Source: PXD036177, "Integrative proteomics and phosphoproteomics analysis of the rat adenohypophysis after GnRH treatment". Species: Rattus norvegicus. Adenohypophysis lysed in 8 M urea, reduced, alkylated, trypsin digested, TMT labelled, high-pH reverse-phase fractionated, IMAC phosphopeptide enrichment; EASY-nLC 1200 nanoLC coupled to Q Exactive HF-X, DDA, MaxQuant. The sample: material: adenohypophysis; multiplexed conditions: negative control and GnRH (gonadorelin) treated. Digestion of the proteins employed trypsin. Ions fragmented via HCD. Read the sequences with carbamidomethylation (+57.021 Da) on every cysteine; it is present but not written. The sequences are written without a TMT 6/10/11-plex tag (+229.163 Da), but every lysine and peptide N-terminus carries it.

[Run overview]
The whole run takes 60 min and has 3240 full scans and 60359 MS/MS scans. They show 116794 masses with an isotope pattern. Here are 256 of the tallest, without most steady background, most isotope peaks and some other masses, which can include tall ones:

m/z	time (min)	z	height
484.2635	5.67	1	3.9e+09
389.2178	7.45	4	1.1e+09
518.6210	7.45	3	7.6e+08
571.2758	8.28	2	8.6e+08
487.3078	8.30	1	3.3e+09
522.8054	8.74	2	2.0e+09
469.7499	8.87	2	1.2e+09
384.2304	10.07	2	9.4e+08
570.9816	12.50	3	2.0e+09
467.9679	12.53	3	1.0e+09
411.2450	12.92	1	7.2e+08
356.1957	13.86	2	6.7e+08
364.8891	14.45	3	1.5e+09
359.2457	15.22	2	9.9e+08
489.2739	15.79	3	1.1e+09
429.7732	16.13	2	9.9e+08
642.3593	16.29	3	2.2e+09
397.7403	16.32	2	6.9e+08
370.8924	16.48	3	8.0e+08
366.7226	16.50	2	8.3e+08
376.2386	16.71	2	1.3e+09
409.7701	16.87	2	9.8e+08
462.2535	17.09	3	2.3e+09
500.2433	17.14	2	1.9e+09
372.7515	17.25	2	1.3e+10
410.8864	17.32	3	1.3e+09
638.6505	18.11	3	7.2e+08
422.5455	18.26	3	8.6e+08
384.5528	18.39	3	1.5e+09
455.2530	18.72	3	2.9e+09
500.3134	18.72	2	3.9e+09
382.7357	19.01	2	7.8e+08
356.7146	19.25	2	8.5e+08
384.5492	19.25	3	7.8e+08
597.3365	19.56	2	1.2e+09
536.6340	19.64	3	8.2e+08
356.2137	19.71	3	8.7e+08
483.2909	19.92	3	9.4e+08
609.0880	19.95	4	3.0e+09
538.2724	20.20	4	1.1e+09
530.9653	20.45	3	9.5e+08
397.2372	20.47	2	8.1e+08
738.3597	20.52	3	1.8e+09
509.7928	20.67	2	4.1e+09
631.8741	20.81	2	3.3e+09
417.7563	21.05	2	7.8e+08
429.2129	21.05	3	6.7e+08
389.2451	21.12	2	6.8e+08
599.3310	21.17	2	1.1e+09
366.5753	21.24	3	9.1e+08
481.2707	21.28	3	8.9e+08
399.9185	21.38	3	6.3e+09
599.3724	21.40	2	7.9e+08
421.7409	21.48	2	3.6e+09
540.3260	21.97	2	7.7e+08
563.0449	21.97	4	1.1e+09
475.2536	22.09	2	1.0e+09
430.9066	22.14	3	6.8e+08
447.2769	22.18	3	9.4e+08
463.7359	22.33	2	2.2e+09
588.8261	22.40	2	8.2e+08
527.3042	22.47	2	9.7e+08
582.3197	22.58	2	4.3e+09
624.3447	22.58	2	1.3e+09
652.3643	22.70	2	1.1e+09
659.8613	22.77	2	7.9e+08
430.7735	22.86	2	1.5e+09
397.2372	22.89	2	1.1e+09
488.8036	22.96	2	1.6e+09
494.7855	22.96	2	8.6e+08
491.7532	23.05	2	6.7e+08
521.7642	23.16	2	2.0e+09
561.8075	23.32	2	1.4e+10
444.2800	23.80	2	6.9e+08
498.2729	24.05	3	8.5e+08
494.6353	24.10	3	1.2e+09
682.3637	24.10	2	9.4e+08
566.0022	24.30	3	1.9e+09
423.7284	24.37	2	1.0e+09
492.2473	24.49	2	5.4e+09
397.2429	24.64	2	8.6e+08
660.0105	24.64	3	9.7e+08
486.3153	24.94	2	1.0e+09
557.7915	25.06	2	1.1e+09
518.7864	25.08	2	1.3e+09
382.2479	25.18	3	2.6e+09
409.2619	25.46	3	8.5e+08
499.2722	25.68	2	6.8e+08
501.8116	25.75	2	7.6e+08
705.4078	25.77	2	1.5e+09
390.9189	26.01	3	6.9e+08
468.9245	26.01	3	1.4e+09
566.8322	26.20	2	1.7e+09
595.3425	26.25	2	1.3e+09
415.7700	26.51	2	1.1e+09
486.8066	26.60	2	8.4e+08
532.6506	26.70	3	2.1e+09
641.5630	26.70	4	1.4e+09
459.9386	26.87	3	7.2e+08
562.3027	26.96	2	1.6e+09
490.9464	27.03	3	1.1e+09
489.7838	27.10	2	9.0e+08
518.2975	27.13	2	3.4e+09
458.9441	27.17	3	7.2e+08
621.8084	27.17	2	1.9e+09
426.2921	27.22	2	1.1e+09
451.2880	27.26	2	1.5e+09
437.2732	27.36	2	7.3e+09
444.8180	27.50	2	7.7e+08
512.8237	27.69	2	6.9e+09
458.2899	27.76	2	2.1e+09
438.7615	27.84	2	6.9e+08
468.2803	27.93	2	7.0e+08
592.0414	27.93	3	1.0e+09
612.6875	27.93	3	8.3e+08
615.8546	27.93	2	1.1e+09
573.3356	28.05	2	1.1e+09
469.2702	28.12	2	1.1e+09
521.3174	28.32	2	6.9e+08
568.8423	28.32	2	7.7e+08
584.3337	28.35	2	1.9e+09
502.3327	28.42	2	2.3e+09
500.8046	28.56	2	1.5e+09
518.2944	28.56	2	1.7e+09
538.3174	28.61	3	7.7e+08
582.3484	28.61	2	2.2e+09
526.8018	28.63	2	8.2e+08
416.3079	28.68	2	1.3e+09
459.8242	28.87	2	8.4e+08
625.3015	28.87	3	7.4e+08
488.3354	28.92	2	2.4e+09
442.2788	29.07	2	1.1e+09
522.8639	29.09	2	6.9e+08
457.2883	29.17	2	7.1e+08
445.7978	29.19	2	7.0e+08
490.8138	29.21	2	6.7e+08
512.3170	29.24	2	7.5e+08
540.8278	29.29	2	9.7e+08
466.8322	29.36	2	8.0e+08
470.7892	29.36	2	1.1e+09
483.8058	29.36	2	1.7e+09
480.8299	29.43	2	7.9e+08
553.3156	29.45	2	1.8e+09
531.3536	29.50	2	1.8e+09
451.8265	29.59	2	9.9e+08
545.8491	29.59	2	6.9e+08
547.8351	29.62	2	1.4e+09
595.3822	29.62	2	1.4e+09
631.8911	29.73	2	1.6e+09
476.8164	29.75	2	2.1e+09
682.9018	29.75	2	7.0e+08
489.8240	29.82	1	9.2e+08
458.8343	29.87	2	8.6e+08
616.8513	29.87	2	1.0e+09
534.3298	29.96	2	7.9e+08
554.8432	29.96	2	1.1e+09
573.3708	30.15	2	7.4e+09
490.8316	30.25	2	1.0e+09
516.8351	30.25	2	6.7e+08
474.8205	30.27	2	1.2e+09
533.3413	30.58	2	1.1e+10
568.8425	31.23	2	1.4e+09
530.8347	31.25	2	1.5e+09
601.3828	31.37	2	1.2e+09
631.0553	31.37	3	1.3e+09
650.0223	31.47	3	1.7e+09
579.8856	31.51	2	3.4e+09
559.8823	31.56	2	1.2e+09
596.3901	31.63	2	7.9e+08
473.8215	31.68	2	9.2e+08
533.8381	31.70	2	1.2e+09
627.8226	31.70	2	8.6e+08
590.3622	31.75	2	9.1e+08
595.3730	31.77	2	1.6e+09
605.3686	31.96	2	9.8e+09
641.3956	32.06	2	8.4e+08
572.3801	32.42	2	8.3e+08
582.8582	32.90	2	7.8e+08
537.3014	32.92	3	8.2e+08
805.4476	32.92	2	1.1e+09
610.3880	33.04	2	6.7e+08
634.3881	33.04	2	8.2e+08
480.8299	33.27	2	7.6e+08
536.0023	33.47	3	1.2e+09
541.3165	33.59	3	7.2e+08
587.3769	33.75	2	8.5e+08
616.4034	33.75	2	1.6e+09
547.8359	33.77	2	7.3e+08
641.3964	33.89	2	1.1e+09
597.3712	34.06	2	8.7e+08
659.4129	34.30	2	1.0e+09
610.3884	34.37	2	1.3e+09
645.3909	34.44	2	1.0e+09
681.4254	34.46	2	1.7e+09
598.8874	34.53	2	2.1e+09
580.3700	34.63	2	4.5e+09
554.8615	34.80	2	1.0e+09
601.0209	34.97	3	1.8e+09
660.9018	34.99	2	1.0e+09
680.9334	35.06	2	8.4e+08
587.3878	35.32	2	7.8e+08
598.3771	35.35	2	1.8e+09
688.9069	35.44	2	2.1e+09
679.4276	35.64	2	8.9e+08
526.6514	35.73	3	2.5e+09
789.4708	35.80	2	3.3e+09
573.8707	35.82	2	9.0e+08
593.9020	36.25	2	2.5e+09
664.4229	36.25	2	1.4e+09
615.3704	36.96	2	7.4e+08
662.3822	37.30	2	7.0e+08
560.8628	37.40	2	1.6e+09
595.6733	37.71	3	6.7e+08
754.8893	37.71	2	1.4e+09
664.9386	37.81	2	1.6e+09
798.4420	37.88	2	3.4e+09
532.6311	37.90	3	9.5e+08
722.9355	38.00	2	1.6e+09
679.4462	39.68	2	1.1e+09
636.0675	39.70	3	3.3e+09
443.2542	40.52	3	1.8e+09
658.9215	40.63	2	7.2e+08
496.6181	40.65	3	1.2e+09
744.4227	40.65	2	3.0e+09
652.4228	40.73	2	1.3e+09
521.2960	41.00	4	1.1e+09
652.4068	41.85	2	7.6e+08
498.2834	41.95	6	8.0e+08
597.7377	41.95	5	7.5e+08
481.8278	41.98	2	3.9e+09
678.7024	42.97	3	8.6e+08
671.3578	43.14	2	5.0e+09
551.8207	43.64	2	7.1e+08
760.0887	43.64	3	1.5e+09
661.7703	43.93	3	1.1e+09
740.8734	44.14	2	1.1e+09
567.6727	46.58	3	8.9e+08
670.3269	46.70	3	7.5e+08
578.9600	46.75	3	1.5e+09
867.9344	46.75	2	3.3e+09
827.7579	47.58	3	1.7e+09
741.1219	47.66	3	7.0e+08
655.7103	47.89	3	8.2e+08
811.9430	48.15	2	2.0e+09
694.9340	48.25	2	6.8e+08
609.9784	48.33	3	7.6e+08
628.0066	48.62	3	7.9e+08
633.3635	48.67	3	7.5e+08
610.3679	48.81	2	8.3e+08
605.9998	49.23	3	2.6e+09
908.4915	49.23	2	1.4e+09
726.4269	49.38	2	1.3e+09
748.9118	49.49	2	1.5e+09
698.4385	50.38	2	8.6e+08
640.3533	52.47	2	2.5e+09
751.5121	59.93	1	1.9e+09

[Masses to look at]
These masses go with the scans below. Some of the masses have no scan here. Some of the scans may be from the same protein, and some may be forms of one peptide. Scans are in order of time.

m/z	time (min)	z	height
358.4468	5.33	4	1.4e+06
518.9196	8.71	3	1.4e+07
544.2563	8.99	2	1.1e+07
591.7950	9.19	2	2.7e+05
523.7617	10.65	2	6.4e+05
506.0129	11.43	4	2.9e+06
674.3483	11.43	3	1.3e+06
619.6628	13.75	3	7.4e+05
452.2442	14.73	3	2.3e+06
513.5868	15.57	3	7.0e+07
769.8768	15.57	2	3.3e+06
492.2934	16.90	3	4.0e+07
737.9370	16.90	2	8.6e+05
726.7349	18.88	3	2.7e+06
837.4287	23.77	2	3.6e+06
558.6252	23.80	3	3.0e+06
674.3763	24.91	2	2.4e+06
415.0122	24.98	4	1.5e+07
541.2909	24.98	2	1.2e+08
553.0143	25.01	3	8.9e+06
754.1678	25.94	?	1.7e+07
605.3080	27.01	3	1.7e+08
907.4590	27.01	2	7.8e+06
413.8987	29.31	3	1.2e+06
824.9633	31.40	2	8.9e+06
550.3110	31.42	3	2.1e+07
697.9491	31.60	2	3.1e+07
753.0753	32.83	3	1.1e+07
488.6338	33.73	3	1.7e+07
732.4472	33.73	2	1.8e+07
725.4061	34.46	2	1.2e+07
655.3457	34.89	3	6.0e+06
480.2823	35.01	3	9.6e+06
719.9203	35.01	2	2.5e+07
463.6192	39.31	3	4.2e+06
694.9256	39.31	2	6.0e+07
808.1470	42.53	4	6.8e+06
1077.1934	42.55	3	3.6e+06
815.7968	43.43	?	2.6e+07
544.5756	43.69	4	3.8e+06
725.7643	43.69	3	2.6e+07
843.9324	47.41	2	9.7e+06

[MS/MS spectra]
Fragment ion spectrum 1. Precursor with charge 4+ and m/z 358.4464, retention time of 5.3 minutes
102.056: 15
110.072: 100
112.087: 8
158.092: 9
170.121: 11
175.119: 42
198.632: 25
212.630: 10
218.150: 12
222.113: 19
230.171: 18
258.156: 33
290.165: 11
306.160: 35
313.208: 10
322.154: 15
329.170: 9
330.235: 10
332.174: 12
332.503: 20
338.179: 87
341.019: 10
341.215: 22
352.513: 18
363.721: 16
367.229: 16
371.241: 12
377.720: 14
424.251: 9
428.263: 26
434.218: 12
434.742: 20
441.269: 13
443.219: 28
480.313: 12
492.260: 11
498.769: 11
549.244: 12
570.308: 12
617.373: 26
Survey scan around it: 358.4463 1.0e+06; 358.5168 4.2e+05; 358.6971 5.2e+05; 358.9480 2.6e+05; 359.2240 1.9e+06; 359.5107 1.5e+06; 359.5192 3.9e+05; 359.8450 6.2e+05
Candidates, best first:
#1 HLHHNAGIM(+15.99)R, probability 0.99
Source protein: Golgin B1 (Golgb1, G3V6A8)
Assigned peaks: {"imm. H": 110.072, "imm. R-NH3": 112.087, "y1-NH3": 158.092, "y1": 175.119, "intact tag": 230.171, "y2-CH4SO": 258.156, "b5^3": 290.165, "y2": 322.154, "b1": 367.229, "y3-CH4SO": 371.241, "b4^2": 377.720, "y4-CH4SO": 428.263, "b5^2": 434.742, "b2": 480.313, "y4": 492.260, "b7^2": 498.769, "b3": 617.373}

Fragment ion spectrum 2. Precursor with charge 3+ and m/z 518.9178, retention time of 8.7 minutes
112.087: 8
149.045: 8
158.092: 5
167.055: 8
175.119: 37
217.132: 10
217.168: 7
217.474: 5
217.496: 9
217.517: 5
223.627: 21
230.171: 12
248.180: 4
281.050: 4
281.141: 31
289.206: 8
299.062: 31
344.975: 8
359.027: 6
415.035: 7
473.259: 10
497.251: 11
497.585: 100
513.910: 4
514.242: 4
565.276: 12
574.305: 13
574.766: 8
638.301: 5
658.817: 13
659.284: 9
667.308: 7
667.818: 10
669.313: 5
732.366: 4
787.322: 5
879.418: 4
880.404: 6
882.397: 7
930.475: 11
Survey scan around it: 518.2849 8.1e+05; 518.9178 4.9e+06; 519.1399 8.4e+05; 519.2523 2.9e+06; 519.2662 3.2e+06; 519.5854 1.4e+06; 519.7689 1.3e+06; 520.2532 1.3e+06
Candidates, best first:
#1 SM(+15.99)SSLQDDRDR, probability 0.90
Source protein: Golgin B1 (Golgb1, G3V6A8)
Assigned peaks: {"imm. R-NH3": 112.087, "y1-NH3": 158.092, "y1": 175.119, "y3^2": 223.627, "intact tag": 230.171, "y4^2": 281.141, "a1": 289.206, "precursor-CH4SO^3": 497.585, "b4-CH4SO": 574.305, "b4": 638.301, "y5-NH3": 659.284, "y6-NH3": 787.322, "b7-CH4SO": 930.475}

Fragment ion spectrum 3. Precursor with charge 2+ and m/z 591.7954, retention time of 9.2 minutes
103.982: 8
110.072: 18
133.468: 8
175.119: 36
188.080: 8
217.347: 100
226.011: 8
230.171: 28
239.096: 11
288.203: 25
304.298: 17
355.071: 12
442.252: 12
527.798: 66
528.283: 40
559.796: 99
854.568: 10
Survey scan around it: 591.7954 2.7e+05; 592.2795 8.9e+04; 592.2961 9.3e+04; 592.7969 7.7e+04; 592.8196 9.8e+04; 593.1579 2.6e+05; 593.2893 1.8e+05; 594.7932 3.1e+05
Candidates, best first: none found

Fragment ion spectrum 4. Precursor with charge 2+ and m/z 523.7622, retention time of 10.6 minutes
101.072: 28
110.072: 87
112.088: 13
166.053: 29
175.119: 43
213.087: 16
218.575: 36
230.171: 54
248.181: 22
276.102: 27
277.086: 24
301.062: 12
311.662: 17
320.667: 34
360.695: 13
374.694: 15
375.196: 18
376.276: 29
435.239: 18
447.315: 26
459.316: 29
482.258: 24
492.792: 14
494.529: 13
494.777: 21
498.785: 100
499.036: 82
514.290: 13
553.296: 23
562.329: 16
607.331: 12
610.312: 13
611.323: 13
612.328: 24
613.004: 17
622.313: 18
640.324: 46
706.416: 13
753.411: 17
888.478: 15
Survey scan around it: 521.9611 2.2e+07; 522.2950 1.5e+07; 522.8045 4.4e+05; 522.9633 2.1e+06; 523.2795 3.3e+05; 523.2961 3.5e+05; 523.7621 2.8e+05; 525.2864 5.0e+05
Candidates, best first:
#1 DHASIQM(+15.99), probability 0.99
Source protein: Small ribosomal subunit protein eS21 (Rps21, P05765)
Assigned peaks: {"imm. Q": 101.072, "imm. H": 110.072, "y1": 166.053, "intact tag": 230.171, "y2-H2O": 276.102, "y2-NH3": 277.086, "b4-H2O^2": 311.662, "b4^2": 320.667, "b2": 482.258, "b3": 553.296, "a4": 612.328, "b4-H2O": 622.313, "b4": 640.324, "b5": 753.411}

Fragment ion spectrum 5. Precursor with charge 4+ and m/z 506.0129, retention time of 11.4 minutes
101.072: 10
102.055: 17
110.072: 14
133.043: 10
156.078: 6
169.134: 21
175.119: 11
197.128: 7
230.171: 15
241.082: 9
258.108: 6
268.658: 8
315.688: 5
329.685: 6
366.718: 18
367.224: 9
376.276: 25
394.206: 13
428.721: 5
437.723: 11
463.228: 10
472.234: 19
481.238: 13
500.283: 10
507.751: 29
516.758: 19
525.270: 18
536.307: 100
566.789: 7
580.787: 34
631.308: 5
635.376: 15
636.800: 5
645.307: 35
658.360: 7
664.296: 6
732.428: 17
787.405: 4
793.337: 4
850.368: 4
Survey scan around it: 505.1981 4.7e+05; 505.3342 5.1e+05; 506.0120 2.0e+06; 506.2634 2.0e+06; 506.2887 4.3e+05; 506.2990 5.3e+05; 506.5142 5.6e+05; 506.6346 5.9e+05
Candidates, best first:
#1 HGPHESSAQEPVCK, probability 0.99
Source protein: Golgin B1 (Golgb1, G3V6A8)
Assigned peaks: {"imm. Q": 101.072, "imm. E": 102.055, "imm. H": 110.072, "imm. C(cam)": 133.043, "int. PV-CO": 169.134, "int. PV": 197.128, "intact tag": 230.171, "int. QE": 258.108, "y2^2": 268.658, "b4^2": 329.685, "y4^2": 366.718, "y1": 376.276, "b5^2": 394.206, "b6-H2O^2": 428.721, "b6^2": 437.723, "b7-H2O^2": 472.234, "b7^2": 481.238, "b8-H2O^2": 507.751, "b8^2": 516.758, "y2": 536.307, "b9^2": 580.787, "y3": 635.376, "b10-NH3^2": 636.800, "b10^2": 645.307, "b4": 658.360, "y4": 732.428, "b5": 787.405}

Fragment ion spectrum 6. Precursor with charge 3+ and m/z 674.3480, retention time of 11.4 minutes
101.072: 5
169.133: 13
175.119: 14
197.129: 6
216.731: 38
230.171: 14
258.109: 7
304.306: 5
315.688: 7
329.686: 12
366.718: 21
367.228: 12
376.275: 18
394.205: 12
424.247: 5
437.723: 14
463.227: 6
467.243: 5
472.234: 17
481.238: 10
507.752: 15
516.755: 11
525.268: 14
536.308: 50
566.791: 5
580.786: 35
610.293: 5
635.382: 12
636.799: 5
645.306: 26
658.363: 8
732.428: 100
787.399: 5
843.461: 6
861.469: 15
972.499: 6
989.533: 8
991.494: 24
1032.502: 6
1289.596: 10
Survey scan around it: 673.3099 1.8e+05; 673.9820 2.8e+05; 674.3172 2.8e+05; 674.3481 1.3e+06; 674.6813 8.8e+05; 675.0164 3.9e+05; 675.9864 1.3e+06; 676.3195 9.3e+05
Same neutral mass as scan 5, at another charge and at about the same time. Recurring here: scan 5's b8^2, b9^2, b10^2, y1, y2, y3, y4 and y4^2.
Candidates, best first:
#1 HGPHESSAQEPVCK, probability 0.99
Source protein: Golgin B1 (Golgb1, G3V6A8)
Assigned peaks: {"imm. Q": 101.072, "int. PV-CO": 169.133, "int. PV": 197.129, "intact tag": 230.171, "int. QE": 258.109, "b4^2": 329.686, "y4^2": 366.718, "b1": 367.228, "y1": 376.275, "b5^2": 394.205, "b2": 424.247, "b6^2": 437.723, "b7-H2O^2": 472.234, "b7^2": 481.238, "b8-H2O^2": 507.752, "b8^2": 516.755, "y2": 536.308, "b9^2": 580.786, "y3": 635.382, "b10-NH3^2": 636.799, "b10^2": 645.306, "b4": 658.363, "y4": 732.428, "b5": 787.399, "y5-H2O": 843.461, "y5": 861.469, "y6-NH3": 972.499, "y6": 989.533, "b8": 1032.502, "b10": 1289.596}

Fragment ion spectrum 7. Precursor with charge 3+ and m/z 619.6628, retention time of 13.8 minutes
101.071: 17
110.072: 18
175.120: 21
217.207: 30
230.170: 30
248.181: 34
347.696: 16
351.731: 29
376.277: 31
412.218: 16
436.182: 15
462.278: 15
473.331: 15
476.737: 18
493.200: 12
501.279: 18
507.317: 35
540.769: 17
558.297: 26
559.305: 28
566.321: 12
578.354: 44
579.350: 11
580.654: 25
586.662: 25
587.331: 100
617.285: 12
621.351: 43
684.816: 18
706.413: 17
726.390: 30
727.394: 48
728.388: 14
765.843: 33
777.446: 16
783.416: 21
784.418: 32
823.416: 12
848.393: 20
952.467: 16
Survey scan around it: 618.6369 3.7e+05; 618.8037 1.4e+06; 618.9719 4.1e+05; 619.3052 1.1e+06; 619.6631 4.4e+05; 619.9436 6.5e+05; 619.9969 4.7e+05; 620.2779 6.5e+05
Candidates, best first:
#1 HQAQEEQAQAMK, probability 0.99
Source protein: Laminin subunit beta 3 (Lamb3, A0ABK0LR79)
Assigned peaks: {"imm. Q": 101.071, "imm. H": 110.072, "intact tag": 230.170, "b4^2": 347.696, "y1": 376.277, "b5^2": 412.218, "b6^2": 476.737, "y2": 507.317, "b7^2": 540.769, "b3": 566.321, "y3": 578.354, "y4": 706.413, "y5": 777.446, "b6": 952.467}

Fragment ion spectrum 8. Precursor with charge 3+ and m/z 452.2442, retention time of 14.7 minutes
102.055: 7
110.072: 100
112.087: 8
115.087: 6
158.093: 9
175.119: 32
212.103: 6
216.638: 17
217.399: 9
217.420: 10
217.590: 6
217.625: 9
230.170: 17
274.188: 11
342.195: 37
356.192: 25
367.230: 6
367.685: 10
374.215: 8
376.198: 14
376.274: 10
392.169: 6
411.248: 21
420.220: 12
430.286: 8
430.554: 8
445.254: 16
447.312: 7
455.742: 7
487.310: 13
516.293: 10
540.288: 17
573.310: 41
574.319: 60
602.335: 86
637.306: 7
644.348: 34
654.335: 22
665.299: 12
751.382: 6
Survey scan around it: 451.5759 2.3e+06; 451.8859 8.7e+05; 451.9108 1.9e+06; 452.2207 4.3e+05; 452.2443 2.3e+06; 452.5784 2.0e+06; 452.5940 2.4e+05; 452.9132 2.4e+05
Candidates, best first:
#1 TWGHAGAAAAGR, probability 0.99
Source protein: Kelch-like family member 26 (Klhl26, A0ABK0LIM8)
Assigned peaks: {"imm. H": 110.072, "imm. R-NH3": 112.087, "y1-NH3": 158.093, "y1": 175.119, "intact tag": 230.170, "b4^2": 356.192, "y4": 374.215, "b6^2": 420.220, "y5": 445.254, "b7^2": 455.742, "y6": 516.293, "y7": 573.310, "b3": 574.319, "y8": 644.348}

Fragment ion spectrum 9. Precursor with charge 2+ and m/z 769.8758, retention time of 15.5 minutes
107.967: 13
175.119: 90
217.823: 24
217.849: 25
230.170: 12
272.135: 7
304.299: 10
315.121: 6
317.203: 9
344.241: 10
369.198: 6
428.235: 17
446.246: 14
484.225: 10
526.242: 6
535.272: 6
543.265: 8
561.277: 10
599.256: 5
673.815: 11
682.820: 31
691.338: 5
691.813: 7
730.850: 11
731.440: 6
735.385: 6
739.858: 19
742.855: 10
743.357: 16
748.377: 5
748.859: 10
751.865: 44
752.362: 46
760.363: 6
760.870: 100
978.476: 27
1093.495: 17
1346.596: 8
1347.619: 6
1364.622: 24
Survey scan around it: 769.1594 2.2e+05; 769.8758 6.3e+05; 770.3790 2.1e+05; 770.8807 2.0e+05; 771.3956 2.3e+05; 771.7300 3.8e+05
Candidates, best first:
#1 SMSSLQDDRDR, probability 0.98
Source protein: Golgin B1 (Golgb1, G3V6A8)
Assigned peaks: {"y1": 175.119, "intact tag": 230.170, "y2-H2O": 272.135, "b1": 317.203, "y3-H2O": 428.235, "y3": 446.246, "b3": 535.272, "y4-H2O": 543.265, "y4": 561.277, "b10-H2O^2": 673.815, "b10^2": 682.820, "b5": 735.385, "precursor-H2O^2": 760.870, "b7": 978.476, "b8": 1093.495, "b10-H2O": 1346.596, "b10-NH3": 1347.619, "b10": 1364.622}

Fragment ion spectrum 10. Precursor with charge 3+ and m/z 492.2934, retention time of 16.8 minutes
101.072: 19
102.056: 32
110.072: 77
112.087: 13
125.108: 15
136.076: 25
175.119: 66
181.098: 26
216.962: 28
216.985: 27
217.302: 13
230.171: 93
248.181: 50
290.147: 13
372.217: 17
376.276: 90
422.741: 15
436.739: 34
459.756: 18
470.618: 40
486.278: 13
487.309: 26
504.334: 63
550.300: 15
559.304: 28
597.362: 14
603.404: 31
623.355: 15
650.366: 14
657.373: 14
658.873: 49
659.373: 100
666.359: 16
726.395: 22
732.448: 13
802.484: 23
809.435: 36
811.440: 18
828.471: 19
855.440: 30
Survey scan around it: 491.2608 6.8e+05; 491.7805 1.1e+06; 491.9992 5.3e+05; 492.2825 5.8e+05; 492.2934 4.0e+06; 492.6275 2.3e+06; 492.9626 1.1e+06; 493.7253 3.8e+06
Candidates, best first:
#1 VREEEVQK, probability 0.99
Source protein: Golgin B1 (Golgb1, G3V6A8)
Assigned peaks: {"imm. Q": 101.072, "imm. E": 102.056, "imm. R-NH3": 112.087, "intact tag": 230.171, "b4^2": 372.217, "y1": 376.276, "b5^2": 436.739, "b6^2": 486.278, "y2-NH3": 487.309, "y2": 504.334, "b7^2": 550.300, "b3-NH3": 597.362, "y3": 603.404, "b4-NH3": 726.395, "y4": 732.448, "b5-NH3": 855.440}

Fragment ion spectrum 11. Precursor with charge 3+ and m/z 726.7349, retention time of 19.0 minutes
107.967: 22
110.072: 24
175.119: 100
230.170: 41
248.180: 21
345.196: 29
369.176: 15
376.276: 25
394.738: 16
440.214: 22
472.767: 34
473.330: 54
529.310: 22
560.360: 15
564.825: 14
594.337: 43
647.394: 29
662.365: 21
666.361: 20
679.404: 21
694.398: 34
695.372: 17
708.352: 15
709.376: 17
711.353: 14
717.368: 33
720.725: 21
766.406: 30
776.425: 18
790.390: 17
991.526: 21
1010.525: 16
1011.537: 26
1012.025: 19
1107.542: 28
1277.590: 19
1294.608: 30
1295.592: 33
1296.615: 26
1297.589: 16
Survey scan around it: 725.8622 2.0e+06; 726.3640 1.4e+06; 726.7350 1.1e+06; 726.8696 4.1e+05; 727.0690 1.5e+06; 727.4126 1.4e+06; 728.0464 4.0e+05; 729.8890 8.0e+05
Candidates, best first:
#1 KEQVEDSGAESSPK, probability 0.99
Source protein: Golgin B1 (Golgb1, G3V6A8)
Assigned peaks: {"intact tag": 230.170, "y1": 376.276, "y2": 473.330, "y3": 560.360, "b6^2": 594.337, "y4": 647.394, "b8^2": 666.361, "precursor-H2O^3": 720.725, "b10^2": 766.406, "y8": 991.526}

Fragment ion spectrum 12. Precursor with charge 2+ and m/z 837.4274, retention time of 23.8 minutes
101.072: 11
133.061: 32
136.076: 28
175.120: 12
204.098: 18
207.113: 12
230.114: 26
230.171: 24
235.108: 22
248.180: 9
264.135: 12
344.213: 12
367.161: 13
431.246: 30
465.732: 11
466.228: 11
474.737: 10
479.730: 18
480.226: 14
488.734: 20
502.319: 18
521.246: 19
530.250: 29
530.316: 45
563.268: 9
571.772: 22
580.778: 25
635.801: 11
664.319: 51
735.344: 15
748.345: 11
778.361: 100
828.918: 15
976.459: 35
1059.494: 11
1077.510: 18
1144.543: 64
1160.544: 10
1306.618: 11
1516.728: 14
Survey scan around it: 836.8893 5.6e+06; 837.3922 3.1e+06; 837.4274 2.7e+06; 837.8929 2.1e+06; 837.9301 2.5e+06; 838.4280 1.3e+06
Candidates, best first:
#1 NSVPAVEGEQAGMR, probability 0.90
Source protein: Golgin B1 (Golgb1, G3V6A8)
Assigned peaks: {"imm. Q": 101.072, "y1": 175.120, "intact tag": 230.171, "b1": 344.213, "b2": 431.246, "y9-H2O^2": 479.730, "y9^2": 488.734, "a3": 502.319, "b3": 530.316, "y7": 748.345, "precursor-NH3^2": 828.918, "y9": 976.459, "y11": 1144.543}

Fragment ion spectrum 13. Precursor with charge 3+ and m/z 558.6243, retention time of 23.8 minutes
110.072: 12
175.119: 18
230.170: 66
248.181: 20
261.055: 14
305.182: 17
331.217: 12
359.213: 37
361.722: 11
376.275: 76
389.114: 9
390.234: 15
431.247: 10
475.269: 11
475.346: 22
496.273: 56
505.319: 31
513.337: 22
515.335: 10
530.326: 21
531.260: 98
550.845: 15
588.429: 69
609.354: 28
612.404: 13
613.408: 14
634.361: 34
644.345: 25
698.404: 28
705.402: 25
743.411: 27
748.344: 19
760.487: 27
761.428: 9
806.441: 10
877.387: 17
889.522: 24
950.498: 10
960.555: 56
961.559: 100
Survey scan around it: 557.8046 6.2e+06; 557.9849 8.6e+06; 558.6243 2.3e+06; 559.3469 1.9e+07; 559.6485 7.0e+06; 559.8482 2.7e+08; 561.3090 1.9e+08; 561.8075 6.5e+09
The same neutral mass as scan 12, in a different charge state and at about the same time. Shared peaks include that scan's b2, y1 and y7.
Candidates, best first:
#1 NSVPAVEGEQAGMR, probability 0.90
Source protein: Golgin B1 (Golgb1, G3V6A8)
Assigned peaks: {"y1": 175.119, "intact tag": 230.170, "b2": 431.247, "b4-H2O": 609.354, "b5": 698.404, "y7": 748.344, "y8": 877.387}

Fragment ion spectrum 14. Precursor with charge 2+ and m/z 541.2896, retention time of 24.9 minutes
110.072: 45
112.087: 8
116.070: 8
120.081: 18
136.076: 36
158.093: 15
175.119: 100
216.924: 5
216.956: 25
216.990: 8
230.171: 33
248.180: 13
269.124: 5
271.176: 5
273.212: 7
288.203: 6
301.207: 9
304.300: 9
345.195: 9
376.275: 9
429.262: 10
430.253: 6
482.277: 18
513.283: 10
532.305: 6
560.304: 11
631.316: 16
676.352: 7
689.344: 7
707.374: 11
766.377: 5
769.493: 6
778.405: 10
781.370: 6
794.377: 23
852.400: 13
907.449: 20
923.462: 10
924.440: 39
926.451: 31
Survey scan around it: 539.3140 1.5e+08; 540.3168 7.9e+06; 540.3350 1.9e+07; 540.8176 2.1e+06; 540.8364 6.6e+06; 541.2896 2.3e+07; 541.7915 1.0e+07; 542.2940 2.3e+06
Candidates, best first:
#1 AQMFAER, probability 0.98
Source protein: Probable ATP-dependent RNA helicase DDX27 (Ddx27, B1H269)
Assigned peaks: {"imm. R-NH3": 112.087, "imm. F": 120.081, "y1-NH3": 158.093, "y1": 175.119, "intact tag": 230.171, "a1": 273.212, "b1": 301.207, "b2": 429.262, "a3": 532.305, "b3": 560.304, "b4": 707.374, "b5": 778.405, "y6": 781.370, "b6": 907.449}

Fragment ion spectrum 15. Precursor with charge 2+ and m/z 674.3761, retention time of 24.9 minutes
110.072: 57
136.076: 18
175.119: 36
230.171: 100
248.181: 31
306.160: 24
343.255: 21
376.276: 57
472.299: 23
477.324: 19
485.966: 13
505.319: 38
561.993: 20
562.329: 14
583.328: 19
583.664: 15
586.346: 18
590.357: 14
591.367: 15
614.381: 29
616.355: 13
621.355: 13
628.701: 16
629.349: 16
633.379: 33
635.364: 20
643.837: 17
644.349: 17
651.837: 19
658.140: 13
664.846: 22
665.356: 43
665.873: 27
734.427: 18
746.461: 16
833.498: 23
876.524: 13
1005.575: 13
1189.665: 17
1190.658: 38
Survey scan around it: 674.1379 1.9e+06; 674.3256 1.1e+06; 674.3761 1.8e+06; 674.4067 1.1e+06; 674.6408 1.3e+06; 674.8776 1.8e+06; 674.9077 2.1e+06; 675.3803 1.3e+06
Candidates, best first:
#1 LENEQEK, probability 0.80
Assigned peaks: {"intact tag": 230.171, "b1": 343.255, "y1": 376.276, "b2": 472.299, "y2": 505.319, "b3": 586.346, "y3-NH3": 616.355, "y3": 633.379, "precursor-NH3^2": 665.873}

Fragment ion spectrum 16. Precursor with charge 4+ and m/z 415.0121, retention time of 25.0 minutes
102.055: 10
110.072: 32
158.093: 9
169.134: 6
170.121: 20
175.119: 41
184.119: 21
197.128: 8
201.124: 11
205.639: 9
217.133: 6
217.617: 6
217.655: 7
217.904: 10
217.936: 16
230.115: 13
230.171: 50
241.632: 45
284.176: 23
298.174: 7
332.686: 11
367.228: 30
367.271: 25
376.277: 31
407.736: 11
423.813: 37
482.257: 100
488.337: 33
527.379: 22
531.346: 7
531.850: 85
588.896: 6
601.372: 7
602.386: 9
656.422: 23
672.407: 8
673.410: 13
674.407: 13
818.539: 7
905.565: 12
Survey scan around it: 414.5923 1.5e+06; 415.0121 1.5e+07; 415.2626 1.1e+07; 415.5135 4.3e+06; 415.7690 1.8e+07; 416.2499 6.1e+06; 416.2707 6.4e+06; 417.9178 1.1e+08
Candidates, best first:
#1 HDLSELKK, probability 0.99
Source protein: Golgin B1 (Golgb1, G3V6A8)
Assigned peaks: {"imm. E": 102.055, "imm. H": 110.072, "b1^2": 184.119, "int. LS": 201.124, "intact tag": 230.171, "b2^2": 241.632, "b3^2": 298.174, "b4-H2O^2": 332.686, "b1": 367.228, "y2^2": 367.271, "y1": 376.277, "y3^2": 423.813, "b2": 482.257, "y4^2": 488.337, "y5^2": 531.850}

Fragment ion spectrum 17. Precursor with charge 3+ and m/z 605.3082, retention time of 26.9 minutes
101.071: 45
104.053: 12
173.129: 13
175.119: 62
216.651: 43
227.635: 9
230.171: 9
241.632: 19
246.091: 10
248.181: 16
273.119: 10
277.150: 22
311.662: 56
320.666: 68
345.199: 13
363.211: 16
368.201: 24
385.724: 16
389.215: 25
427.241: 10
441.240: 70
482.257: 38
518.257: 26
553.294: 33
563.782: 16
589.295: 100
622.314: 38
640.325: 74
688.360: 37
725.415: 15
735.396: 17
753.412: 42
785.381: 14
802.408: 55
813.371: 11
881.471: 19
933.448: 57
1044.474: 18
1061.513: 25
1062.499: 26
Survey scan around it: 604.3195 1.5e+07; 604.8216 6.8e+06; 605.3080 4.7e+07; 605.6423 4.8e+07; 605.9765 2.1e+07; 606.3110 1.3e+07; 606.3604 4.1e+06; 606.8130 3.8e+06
Relative to scan 4, this peptide measures about 767.39 Da heavier. Shared peaks include that scan's b2, b3, b4, b4^2 and b5. Moved by the same mass: that scan's y1 to 933.448 (y8 here).
Candidates, best first:
#1 DHASIQMNVAEVDR, probability 0.99
Source protein: Small ribosomal subunit protein eS21 (Rps21, P05765)
Assigned peaks: {"imm. Q": 101.071, "imm. M": 104.053, "y1": 175.119, "intact tag": 230.171, "b2^2": 241.632, "int. MN": 246.091, "y2-NH3": 273.119, "b3^2": 277.150, "b4-H2O^2": 311.662, "b4^2": 320.666, "b1": 345.199, "b5-H2O^2": 368.201, "y3": 389.215, "b6^2": 441.240, "b2": 482.257, "y4": 518.257, "b3": 553.294, "b8^2": 563.782, "y5": 589.295, "b4-H2O": 622.314, "b4": 640.325, "y6": 688.360, "a5": 725.415, "b5-H2O": 735.396, "b5": 753.412, "y7-NH3": 785.381, "y7": 802.408, "b6": 881.471, "y8": 933.448, "y9-NH3": 1044.474, "y9": 1061.513}

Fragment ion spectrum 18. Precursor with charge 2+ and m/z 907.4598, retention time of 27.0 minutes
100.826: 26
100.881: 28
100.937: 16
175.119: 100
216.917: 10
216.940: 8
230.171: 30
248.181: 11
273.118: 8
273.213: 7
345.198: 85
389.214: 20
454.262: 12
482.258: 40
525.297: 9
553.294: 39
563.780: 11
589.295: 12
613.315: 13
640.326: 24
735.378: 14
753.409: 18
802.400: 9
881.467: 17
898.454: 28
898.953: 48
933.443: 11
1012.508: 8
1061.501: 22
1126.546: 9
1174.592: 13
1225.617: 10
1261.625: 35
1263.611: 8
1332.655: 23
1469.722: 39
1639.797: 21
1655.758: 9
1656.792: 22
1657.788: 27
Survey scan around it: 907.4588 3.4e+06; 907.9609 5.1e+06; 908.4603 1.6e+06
Same neutral mass as scan 17, at another charge and at about the same time. Recurring here: that scan's b6, b8^2, y1, y3, y5, y7, y8 and y9.
Candidates, best first:
#1 DHASIQMNVAEVDR, probability 0.99
Source protein: Small ribosomal subunit protein eS21 (Rps21, P05765)
Assigned peaks: {"y1": 175.119, "intact tag": 230.171, "y2-NH3": 273.118, "b1": 345.198, "y3": 389.214, "a2": 454.262, "b2": 482.258, "a3": 525.297, "b3": 553.294, "b8^2": 563.780, "y5": 589.295, "b9^2": 613.315, "b4": 640.326, "b5": 753.409, "y7": 802.400, "b6": 881.467, "precursor-H2O^2": 898.454, "precursor-NH3^2": 898.953, "y8": 933.443, "b7": 1012.508, "y9": 1061.501, "b8": 1126.546, "y10": 1174.592, "b9": 1225.617, "y11": 1261.625, "y12": 1332.655, "y13": 1469.722, "b13": 1639.797}

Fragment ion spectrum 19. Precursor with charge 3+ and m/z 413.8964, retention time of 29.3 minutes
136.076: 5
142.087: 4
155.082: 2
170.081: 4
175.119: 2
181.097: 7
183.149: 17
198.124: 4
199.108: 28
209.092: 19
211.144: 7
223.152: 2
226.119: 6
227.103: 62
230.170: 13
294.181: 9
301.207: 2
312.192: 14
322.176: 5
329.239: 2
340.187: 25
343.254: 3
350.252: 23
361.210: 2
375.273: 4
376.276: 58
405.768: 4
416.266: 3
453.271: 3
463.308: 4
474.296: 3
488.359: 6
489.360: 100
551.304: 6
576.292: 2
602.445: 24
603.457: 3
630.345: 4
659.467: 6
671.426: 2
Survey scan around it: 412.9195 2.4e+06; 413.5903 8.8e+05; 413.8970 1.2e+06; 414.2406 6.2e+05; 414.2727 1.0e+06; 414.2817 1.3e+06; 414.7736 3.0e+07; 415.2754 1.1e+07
Candidates, best first:
#1 TYGICGAIR, probability 0.90
Source protein: Small ribosomal subunit protein eS21 (Rps21, P05765)
Assigned peaks: {"imm. Y": 136.076, "y1": 175.119, "intact tag": 230.170, "y4": 416.266, "b3": 551.304, "y5": 576.292}

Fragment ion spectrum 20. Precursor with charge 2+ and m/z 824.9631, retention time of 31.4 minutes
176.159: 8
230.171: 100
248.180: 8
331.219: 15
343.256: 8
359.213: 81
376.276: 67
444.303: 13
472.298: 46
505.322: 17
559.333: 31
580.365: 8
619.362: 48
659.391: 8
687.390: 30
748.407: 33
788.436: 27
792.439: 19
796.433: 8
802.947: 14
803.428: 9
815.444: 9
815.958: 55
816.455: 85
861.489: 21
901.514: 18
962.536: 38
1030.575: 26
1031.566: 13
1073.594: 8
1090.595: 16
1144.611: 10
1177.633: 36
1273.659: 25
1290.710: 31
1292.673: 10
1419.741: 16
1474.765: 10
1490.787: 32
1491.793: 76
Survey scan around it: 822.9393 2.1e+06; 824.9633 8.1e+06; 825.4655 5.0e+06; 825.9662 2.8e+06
Candidates, best first:
#1 ELSQTLENEK, probability 0.99
Source protein: Golgin B1 (Golgb1, G3V6A8)
Assigned peaks: {"intact tag": 230.171, "a1": 331.219, "b1": 359.213, "y1": 376.276, "a2": 444.303, "b2": 472.298, "y2": 505.322, "b3": 559.333, "y3": 619.362, "a4": 659.391, "b4": 687.390, "y4": 748.407, "b5": 788.436, "precursor-H2O^2": 815.958, "precursor-NH3^2": 816.455, "y5": 861.489, "b6": 901.514, "y6": 962.536, "b7": 1030.575, "y7": 1090.595, "b8": 1144.611, "y8": 1177.633, "b9": 1273.659, "y9": 1290.710}

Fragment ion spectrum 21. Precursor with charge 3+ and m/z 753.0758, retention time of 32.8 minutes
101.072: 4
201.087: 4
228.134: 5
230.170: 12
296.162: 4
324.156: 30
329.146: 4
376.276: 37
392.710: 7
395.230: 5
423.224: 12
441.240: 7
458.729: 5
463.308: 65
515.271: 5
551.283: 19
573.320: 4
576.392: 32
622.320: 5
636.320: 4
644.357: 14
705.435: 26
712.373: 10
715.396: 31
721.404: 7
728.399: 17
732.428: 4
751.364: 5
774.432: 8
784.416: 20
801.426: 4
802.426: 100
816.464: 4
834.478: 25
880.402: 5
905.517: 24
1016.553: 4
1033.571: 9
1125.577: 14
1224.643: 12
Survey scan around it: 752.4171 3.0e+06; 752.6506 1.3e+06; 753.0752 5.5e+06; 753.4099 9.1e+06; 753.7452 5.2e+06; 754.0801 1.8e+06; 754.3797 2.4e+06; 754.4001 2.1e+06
Candidates, best first:
#1 TQGGAASPPEVQAEELSK, probability 0.99
Source protein: Golgin B1 (Golgb1, G3V6A8)
Assigned peaks: {"imm. Q": 101.072, "int. AE": 201.087, "int. VQ": 228.134, "intact tag": 230.170, "int. PPE": 324.156, "int. QAE": 329.146, "y1": 376.276, "int. PPEV": 423.224, "y2": 463.308, "int. PPEVQ": 551.283, "b4": 573.320, "y3": 576.392, "int. PPEVQA": 622.320, "b5": 644.357, "y4": 705.435, "b6": 715.396, "y11^2": 728.399, "a7": 774.432, "b7-H2O": 784.416, "b7": 802.426, "y5-H2O": 816.464, "y5": 834.478, "y6": 905.517, "y7-NH3": 1016.553, "y7": 1033.571, "b10": 1125.577, "b11": 1224.643}

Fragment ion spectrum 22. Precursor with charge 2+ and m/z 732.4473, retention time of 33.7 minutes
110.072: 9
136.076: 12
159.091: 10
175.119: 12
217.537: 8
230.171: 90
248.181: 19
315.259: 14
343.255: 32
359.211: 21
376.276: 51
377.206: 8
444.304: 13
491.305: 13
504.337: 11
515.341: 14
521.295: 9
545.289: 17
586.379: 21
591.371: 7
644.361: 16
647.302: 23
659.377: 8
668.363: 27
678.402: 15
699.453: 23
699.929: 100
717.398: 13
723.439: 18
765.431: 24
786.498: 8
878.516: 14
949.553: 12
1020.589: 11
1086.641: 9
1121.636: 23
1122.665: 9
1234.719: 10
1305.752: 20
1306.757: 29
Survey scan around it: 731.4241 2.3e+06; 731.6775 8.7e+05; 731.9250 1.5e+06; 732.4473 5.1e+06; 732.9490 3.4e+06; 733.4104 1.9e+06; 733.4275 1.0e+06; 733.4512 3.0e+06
Candidates, best first:
#1 LTAALSSSQK, probability 0.99
Source protein: Golgin B1 (Golgb1, G3V6A8)
Assigned peaks: {"intact tag": 230.171, "a1": 315.259, "b1": 343.255, "y1": 376.276, "b2": 444.304, "y2": 504.337, "b3": 515.341, "b4": 586.379, "y3": 591.371, "y4": 678.402, "b5": 699.453, "precursor-H2O^2": 723.439, "y5": 765.431, "b6": 786.498, "y6": 878.516, "y7": 949.553, "y8": 1020.589, "y9": 1121.636}

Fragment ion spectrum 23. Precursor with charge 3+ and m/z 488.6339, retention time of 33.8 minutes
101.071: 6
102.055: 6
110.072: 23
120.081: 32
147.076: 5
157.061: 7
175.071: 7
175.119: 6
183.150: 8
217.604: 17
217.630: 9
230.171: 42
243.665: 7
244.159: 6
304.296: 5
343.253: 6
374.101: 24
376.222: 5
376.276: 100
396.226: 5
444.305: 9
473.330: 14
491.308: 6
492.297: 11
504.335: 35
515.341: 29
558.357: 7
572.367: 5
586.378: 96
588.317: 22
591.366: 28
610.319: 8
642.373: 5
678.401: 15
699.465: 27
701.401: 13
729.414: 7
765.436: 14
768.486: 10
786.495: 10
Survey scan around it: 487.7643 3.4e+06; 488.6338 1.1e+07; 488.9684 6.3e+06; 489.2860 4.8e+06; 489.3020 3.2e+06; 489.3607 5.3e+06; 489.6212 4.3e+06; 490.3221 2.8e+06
The same neutral mass as scan 22, in a different charge state and at about the same time. Shared peaks include scan 22's b4, b5, b6, y1, y2, y3, y4 and y5.
Candidates, best first:
#1 LTAALSSSQK, probability 0.99
Source protein: Golgin B1 (Golgb1, G3V6A8)
Assigned peaks: {"imm. Q": 101.071, "int. SS-CO": 147.076, "int. SS-H2O": 157.061, "int. SS": 175.071, "intact tag": 230.171, "y2-NH3^2": 244.159, "b1": 343.253, "y1": 376.276, "b2": 444.305, "y2": 504.335, "b3": 515.341, "b4": 586.378, "y3": 591.366, "y4": 678.401, "b5": 699.465, "y5": 765.436, "b6-H2O": 768.486, "b6": 786.495}

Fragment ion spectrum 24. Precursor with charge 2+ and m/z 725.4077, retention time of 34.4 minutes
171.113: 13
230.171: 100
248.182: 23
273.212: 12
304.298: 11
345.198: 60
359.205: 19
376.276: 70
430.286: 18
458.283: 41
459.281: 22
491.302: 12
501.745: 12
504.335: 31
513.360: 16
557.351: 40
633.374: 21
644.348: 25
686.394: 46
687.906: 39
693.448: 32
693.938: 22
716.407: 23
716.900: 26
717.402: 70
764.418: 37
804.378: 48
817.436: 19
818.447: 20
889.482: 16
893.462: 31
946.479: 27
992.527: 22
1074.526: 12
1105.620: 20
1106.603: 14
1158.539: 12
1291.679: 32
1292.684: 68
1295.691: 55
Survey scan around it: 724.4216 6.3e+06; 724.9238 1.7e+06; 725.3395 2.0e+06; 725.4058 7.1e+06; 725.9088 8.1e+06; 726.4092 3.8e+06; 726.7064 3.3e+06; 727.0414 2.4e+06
Candidates, best first:
#1 DLVEMEQK, probability 0.99
Source protein: Golgin B1 (Golgb1, G3V6A8)
Assigned peaks: {"intact tag": 230.171, "b1": 345.198, "y1": 376.276, "a2": 430.286, "b2": 458.283, "y2": 504.335, "b3": 557.351, "y3": 633.374, "b4": 686.394, "precursor-H2O^2": 716.407, "precursor-NH3^2": 716.900, "y4": 764.418, "b5": 817.436, "y5": 893.462, "b6": 946.479, "y6": 992.527, "b7": 1074.526, "y7": 1105.620}

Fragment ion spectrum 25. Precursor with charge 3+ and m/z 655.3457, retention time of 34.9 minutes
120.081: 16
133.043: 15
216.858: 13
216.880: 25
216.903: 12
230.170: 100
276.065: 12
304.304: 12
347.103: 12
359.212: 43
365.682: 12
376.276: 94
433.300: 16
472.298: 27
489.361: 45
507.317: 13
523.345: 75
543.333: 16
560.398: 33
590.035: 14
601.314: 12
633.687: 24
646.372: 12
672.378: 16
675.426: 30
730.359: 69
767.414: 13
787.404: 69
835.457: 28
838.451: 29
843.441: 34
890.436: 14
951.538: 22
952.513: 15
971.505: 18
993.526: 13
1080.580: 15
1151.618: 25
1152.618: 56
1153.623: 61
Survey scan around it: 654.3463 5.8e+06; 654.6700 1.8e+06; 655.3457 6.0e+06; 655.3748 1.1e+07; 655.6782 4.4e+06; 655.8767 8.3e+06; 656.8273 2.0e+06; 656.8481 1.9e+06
Candidates, best first:
#1 NEQELQSACDALK, probability 0.98
Source protein: Golgin B1 (Golgb1, G3V6A8)
Assigned peaks: {"imm. C(cam)": 133.043, "intact tag": 230.170, "int. ACD": 347.103, "y1": 376.276, "y2": 489.361, "y3": 560.398, "b3": 601.314, "y4": 675.426, "b4": 730.359, "y5": 835.457, "b5": 843.441, "b6": 971.505, "y7": 993.526}

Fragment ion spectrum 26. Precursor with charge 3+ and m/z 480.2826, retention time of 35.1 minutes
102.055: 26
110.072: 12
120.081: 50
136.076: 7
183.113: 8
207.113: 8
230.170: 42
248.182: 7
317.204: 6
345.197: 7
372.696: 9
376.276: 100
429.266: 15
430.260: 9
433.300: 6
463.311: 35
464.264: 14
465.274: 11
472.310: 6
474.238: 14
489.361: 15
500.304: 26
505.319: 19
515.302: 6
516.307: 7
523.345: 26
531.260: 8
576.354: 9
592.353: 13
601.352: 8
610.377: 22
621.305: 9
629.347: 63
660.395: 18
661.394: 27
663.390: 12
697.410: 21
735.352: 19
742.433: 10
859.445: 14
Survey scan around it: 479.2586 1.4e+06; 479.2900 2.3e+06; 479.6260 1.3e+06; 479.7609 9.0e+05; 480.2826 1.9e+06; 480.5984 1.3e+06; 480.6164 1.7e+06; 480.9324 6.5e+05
Candidates, best first:
#1 AQAELSSFK, probability 0.99
Source protein: Golgin B1 (Golgb1, G3V6A8)
Assigned peaks: {"imm. E": 102.055, "imm. F": 120.081, "intact tag": 230.170, "y1": 376.276, "b2": 429.266, "a3": 472.310, "b3": 500.304, "y2": 523.345, "a4": 601.352, "y3": 610.377, "b4": 629.347, "y4": 697.410, "b5": 742.433}

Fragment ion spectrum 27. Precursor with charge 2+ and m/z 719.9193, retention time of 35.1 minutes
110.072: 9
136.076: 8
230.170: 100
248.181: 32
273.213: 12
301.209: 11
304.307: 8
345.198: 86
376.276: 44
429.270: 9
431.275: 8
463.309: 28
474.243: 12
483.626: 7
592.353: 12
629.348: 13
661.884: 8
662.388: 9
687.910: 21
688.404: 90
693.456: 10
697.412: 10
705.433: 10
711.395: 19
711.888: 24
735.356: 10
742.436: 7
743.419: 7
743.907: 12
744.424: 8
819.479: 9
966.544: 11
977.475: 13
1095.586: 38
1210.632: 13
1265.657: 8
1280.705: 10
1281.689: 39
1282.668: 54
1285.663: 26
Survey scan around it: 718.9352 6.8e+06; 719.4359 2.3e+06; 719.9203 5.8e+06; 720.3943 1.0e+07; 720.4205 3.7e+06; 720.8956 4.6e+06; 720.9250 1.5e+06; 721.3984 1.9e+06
The same neutral mass as scan 26, at another charge and at about the same time. Shared peaks include scan 26's b2, b4, b5, y1 and y4.
Candidates, best first:
#1 AQAELSSFK, probability 0.90
Source protein: Golgin B1 (Golgb1, G3V6A8)
Assigned peaks: {"intact tag": 230.170, "a1": 273.213, "b1": 301.209, "y1": 376.276, "b2": 429.270, "b4": 629.348, "y4": 697.412, "b5": 742.436}

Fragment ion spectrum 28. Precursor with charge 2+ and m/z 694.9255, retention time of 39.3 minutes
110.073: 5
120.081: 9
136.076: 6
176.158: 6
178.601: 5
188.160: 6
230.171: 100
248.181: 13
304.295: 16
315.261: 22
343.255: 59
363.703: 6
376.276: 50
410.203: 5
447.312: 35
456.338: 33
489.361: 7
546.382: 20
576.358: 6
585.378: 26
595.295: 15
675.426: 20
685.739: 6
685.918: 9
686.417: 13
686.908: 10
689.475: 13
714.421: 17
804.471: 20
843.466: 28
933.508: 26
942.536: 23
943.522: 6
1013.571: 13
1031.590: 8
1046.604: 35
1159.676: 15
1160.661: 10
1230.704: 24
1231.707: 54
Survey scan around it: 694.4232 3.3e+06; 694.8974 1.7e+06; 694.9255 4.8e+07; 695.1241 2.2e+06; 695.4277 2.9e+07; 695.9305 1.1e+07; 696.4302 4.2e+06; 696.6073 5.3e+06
Candidates, best first:
#1 LLEEEVAK, probability 0.99
Source protein: Golgin B1 (Golgb1, G3V6A8)
Assigned peaks: {"intact tag": 230.171, "a1": 315.261, "b1": 343.255, "y1": 376.276, "y2": 447.312, "b2": 456.338, "y3": 546.382, "b3": 585.378, "y4": 675.426, "precursor-H2O^2": 685.918, "precursor-NH3^2": 686.417, "b4": 714.421, "y5": 804.471, "b5": 843.466, "y6": 933.508, "b6": 942.536, "b7": 1013.571}

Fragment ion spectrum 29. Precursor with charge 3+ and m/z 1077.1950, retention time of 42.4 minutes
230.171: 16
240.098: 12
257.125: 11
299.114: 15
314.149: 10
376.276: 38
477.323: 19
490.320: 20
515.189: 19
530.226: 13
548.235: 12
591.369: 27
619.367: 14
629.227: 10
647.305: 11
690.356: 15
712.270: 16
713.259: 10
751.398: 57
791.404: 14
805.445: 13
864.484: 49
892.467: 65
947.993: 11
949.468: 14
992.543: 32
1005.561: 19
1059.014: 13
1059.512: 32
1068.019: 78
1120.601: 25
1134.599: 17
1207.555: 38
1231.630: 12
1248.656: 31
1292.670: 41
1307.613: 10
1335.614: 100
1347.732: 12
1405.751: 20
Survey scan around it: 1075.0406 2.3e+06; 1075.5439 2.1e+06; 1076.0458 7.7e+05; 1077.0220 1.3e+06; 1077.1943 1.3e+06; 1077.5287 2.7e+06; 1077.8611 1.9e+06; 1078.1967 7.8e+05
Candidates, best first:
#1 TETETTGEEQPSFSEVQQQLCNTK, probability 0.99
Source protein: Golgin B1 (Golgb1, G3V6A8)
Assigned peaks: {"intact tag": 230.171, "int. QQ": 257.125, "y1": 376.276, "y2": 477.323, "int. PSFSE": 548.235, "y3": 591.369, "int. PSFSEV": 647.305, "b4": 690.356, "y4": 751.398, "b5": 791.404, "y5": 864.484, "y14^2": 947.993, "b7": 949.468, "y6": 992.543, "y16-NH3^2": 1068.019, "y7": 1120.601, "b9": 1207.555, "y8-NH3": 1231.630, "y8": 1248.656, "a10": 1307.613, "b10": 1335.614, "y9": 1347.732}

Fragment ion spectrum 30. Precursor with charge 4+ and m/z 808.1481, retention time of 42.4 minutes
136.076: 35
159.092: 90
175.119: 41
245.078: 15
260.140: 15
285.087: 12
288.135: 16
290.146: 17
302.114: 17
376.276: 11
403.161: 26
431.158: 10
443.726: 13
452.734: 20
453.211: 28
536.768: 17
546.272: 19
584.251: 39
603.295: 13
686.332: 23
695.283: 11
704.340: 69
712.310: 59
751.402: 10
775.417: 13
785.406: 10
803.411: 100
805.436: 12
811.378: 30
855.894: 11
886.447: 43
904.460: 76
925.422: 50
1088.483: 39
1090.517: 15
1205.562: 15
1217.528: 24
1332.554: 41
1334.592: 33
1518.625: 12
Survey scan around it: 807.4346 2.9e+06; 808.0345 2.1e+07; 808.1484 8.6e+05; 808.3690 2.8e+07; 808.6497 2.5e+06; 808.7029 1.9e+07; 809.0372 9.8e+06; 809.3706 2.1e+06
Candidates, best first:
#1 TETETTGEEQPSFSEVQQQLCNTK, probability 0.60
#2 QEGPGTSPCYPAGPSLTPAGTPGSTSIQER, probability 0.15
Source protein: Golgin B1 (Golgb1, G3V6A8), if the peptide is right
Assigned peaks (first sequence): {"y1": 376.276, "y4": 751.402}
Likely also present: NSDGTVTWDEYNVQMYDR [z=3] - y1 175.119, y2 290.146, y3 453.211, b3 546.272, y4 584.251, b4 603.295, b5 704.340, y5 712.310, b6 803.411, y6 811.378, b7 904.460, y7 925.422, y8 1088.483, b9 1205.562, y9 1217.528, y10 1332.554, y11 1518.625

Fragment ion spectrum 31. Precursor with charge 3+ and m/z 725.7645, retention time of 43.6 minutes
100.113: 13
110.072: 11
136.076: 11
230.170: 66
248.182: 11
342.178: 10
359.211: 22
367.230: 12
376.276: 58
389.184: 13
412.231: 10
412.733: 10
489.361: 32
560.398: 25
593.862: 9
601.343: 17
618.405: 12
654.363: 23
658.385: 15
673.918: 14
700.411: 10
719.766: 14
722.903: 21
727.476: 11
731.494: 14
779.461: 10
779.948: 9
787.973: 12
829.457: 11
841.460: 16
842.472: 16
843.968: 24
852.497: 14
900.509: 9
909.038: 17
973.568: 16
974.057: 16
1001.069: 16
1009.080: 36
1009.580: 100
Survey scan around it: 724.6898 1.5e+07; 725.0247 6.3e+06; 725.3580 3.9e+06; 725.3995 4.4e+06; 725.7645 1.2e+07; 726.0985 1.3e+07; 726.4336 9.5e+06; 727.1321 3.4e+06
Candidates, best first:
#1 EIEVEKEELELK, probability 0.99
Source protein: Golgin B1 (Golgb1, G3V6A8)
Assigned peaks: {"intact tag": 230.170, "b1": 359.211, "y1": 376.276, "y2": 489.361, "b6^2": 593.862, "b3": 601.343, "y3": 618.405, "b7^2": 658.385, "y7^2": 673.918, "b4": 700.411, "precursor-H2O^3": 719.766, "b8^2": 722.903, "y4": 731.494, "y9-NH3^2": 779.461, "y9^2": 787.973, "b5": 829.457, "b10^2": 843.968, "y10^2": 852.497, "b11^2": 900.509, "y11^2": 909.038}

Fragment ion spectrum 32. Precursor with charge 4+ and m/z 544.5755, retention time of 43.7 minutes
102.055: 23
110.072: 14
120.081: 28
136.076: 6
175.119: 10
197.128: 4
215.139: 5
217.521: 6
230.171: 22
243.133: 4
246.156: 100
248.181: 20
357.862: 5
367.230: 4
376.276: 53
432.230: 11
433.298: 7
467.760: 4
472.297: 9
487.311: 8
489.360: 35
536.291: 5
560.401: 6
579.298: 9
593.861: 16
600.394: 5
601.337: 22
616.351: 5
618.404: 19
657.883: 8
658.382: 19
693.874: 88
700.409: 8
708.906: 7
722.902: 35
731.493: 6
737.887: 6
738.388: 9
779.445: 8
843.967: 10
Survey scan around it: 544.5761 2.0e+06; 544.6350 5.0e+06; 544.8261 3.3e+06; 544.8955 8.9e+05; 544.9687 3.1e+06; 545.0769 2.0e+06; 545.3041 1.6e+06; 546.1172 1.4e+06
Same neutral mass as scan 31, in a different charge state and at about the same time. The peaks in common include scan 31's b6^2, b7^2, b8^2, b10^2, y1, y2, y3 and y4.
Candidates, best first:
#1 EIEVEKEELELK, probability 0.99
Source protein: Golgin B1 (Golgb1, G3V6A8)
Assigned peaks: {"imm. E": 102.055, "intact tag": 230.171, "y1": 376.276, "b2": 472.297, "y2": 489.360, "b6^2": 593.861, "y3-H2O": 600.394, "b3": 601.337, "int. EKE": 616.351, "y3": 618.404, "b7^2": 658.382, "b4": 700.409, "b8^2": 722.902, "y4": 731.493, "b9^2": 779.445, "b10^2": 843.967}

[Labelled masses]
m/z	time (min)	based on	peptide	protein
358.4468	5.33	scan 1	HLHHNAGIM(+15.99)R	Golgb1
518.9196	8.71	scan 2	SM(+15.99)SSLQDDRDR	Golgb1
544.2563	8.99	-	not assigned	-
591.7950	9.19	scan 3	not assigned	-
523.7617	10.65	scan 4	DHASIQM(+15.99)	Rps21
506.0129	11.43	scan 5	HGPHESSAQEPVCK	Golgb1
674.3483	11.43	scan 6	HGPHESSAQEPVCK	Golgb1
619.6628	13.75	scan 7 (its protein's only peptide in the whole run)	HQAQEEQAQAMK	Lamb3 (rests on one peptide)
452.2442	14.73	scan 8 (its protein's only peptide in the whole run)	TWGHAGAAAAGR	Klhl26 (rests on one peptide)
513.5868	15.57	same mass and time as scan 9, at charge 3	SMSSLQDDRDR	Golgb1
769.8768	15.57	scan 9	SMSSLQDDRDR	Golgb1
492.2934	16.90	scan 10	VREEEVQK	Golgb1
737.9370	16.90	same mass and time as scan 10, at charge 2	VREEEVQK	Golgb1
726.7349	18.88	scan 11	KEQVEDSGAESSPK	Golgb1
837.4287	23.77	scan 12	NSVPAVEGEQAGMR	Golgb1
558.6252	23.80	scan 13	NSVPAVEGEQAGMR	Golgb1
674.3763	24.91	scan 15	LENEQEK (uncertain)	-
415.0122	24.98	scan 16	HDLSELKK	Golgb1
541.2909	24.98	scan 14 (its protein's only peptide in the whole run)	AQMFAER	Ddx27 (rests on one peptide)
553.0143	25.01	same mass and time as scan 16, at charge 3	HDLSELKK	Golgb1
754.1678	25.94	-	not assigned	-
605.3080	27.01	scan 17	DHASIQMNVAEVDR	Rps21
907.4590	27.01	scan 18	DHASIQMNVAEVDR	Rps21
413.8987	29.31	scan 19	TYGICGAIR	Rps21
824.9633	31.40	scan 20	ELSQTLENEK	Golgb1
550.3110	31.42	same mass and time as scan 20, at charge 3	ELSQTLENEK	Golgb1
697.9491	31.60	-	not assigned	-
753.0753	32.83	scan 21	TQGGAASPPEVQAEELSK	Golgb1
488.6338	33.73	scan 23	LTAALSSSQK	Golgb1
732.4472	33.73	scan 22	LTAALSSSQK	Golgb1
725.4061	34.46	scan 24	DLVEMEQK	Golgb1
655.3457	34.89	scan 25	NEQELQSACDALK	Golgb1
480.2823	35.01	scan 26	AQAELSSFK	Golgb1
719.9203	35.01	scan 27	AQAELSSFK	Golgb1
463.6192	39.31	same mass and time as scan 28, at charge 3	LLEEEVAK	Golgb1
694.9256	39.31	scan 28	LLEEEVAK	Golgb1
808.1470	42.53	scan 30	TETETTGEEQPSFSEVQQQLCNTK (uncertain)	Golgb1, if the peptide is right
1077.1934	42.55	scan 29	TETETTGEEQPSFSEVQQQLCNTK	Golgb1
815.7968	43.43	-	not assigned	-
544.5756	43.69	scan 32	EIEVEKEELELK	Golgb1
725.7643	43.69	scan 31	EIEVEKEELELK	Golgb1
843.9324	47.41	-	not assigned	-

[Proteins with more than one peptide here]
- Scans 1, 2, 5, 6, 9, 10, 11, 12, 13, 16, 20, 21, 22, 23, 24, 25, 26, 27, 28, 29, 31 and 32: 16 peptides of Golgin B1 (Golgb1, G3V6A8). These scans cover residues 115-132, 386-398, 622-635, 938-965, 1291-1302, 1838-1847, 1863-1870, 2050-2058, 2170-2180, 2606-2623, 2656-2665, 2681-2688 and 3093-3124 of its 3228 residues. Scan 30 may belong here too.
- Scans 4, 17, 18 and 19: 3 peptides of Small ribosomal subunit protein eS21 (Rps21, P05765). These scans cover residues 28-41 and 52-60 of its 83 residues.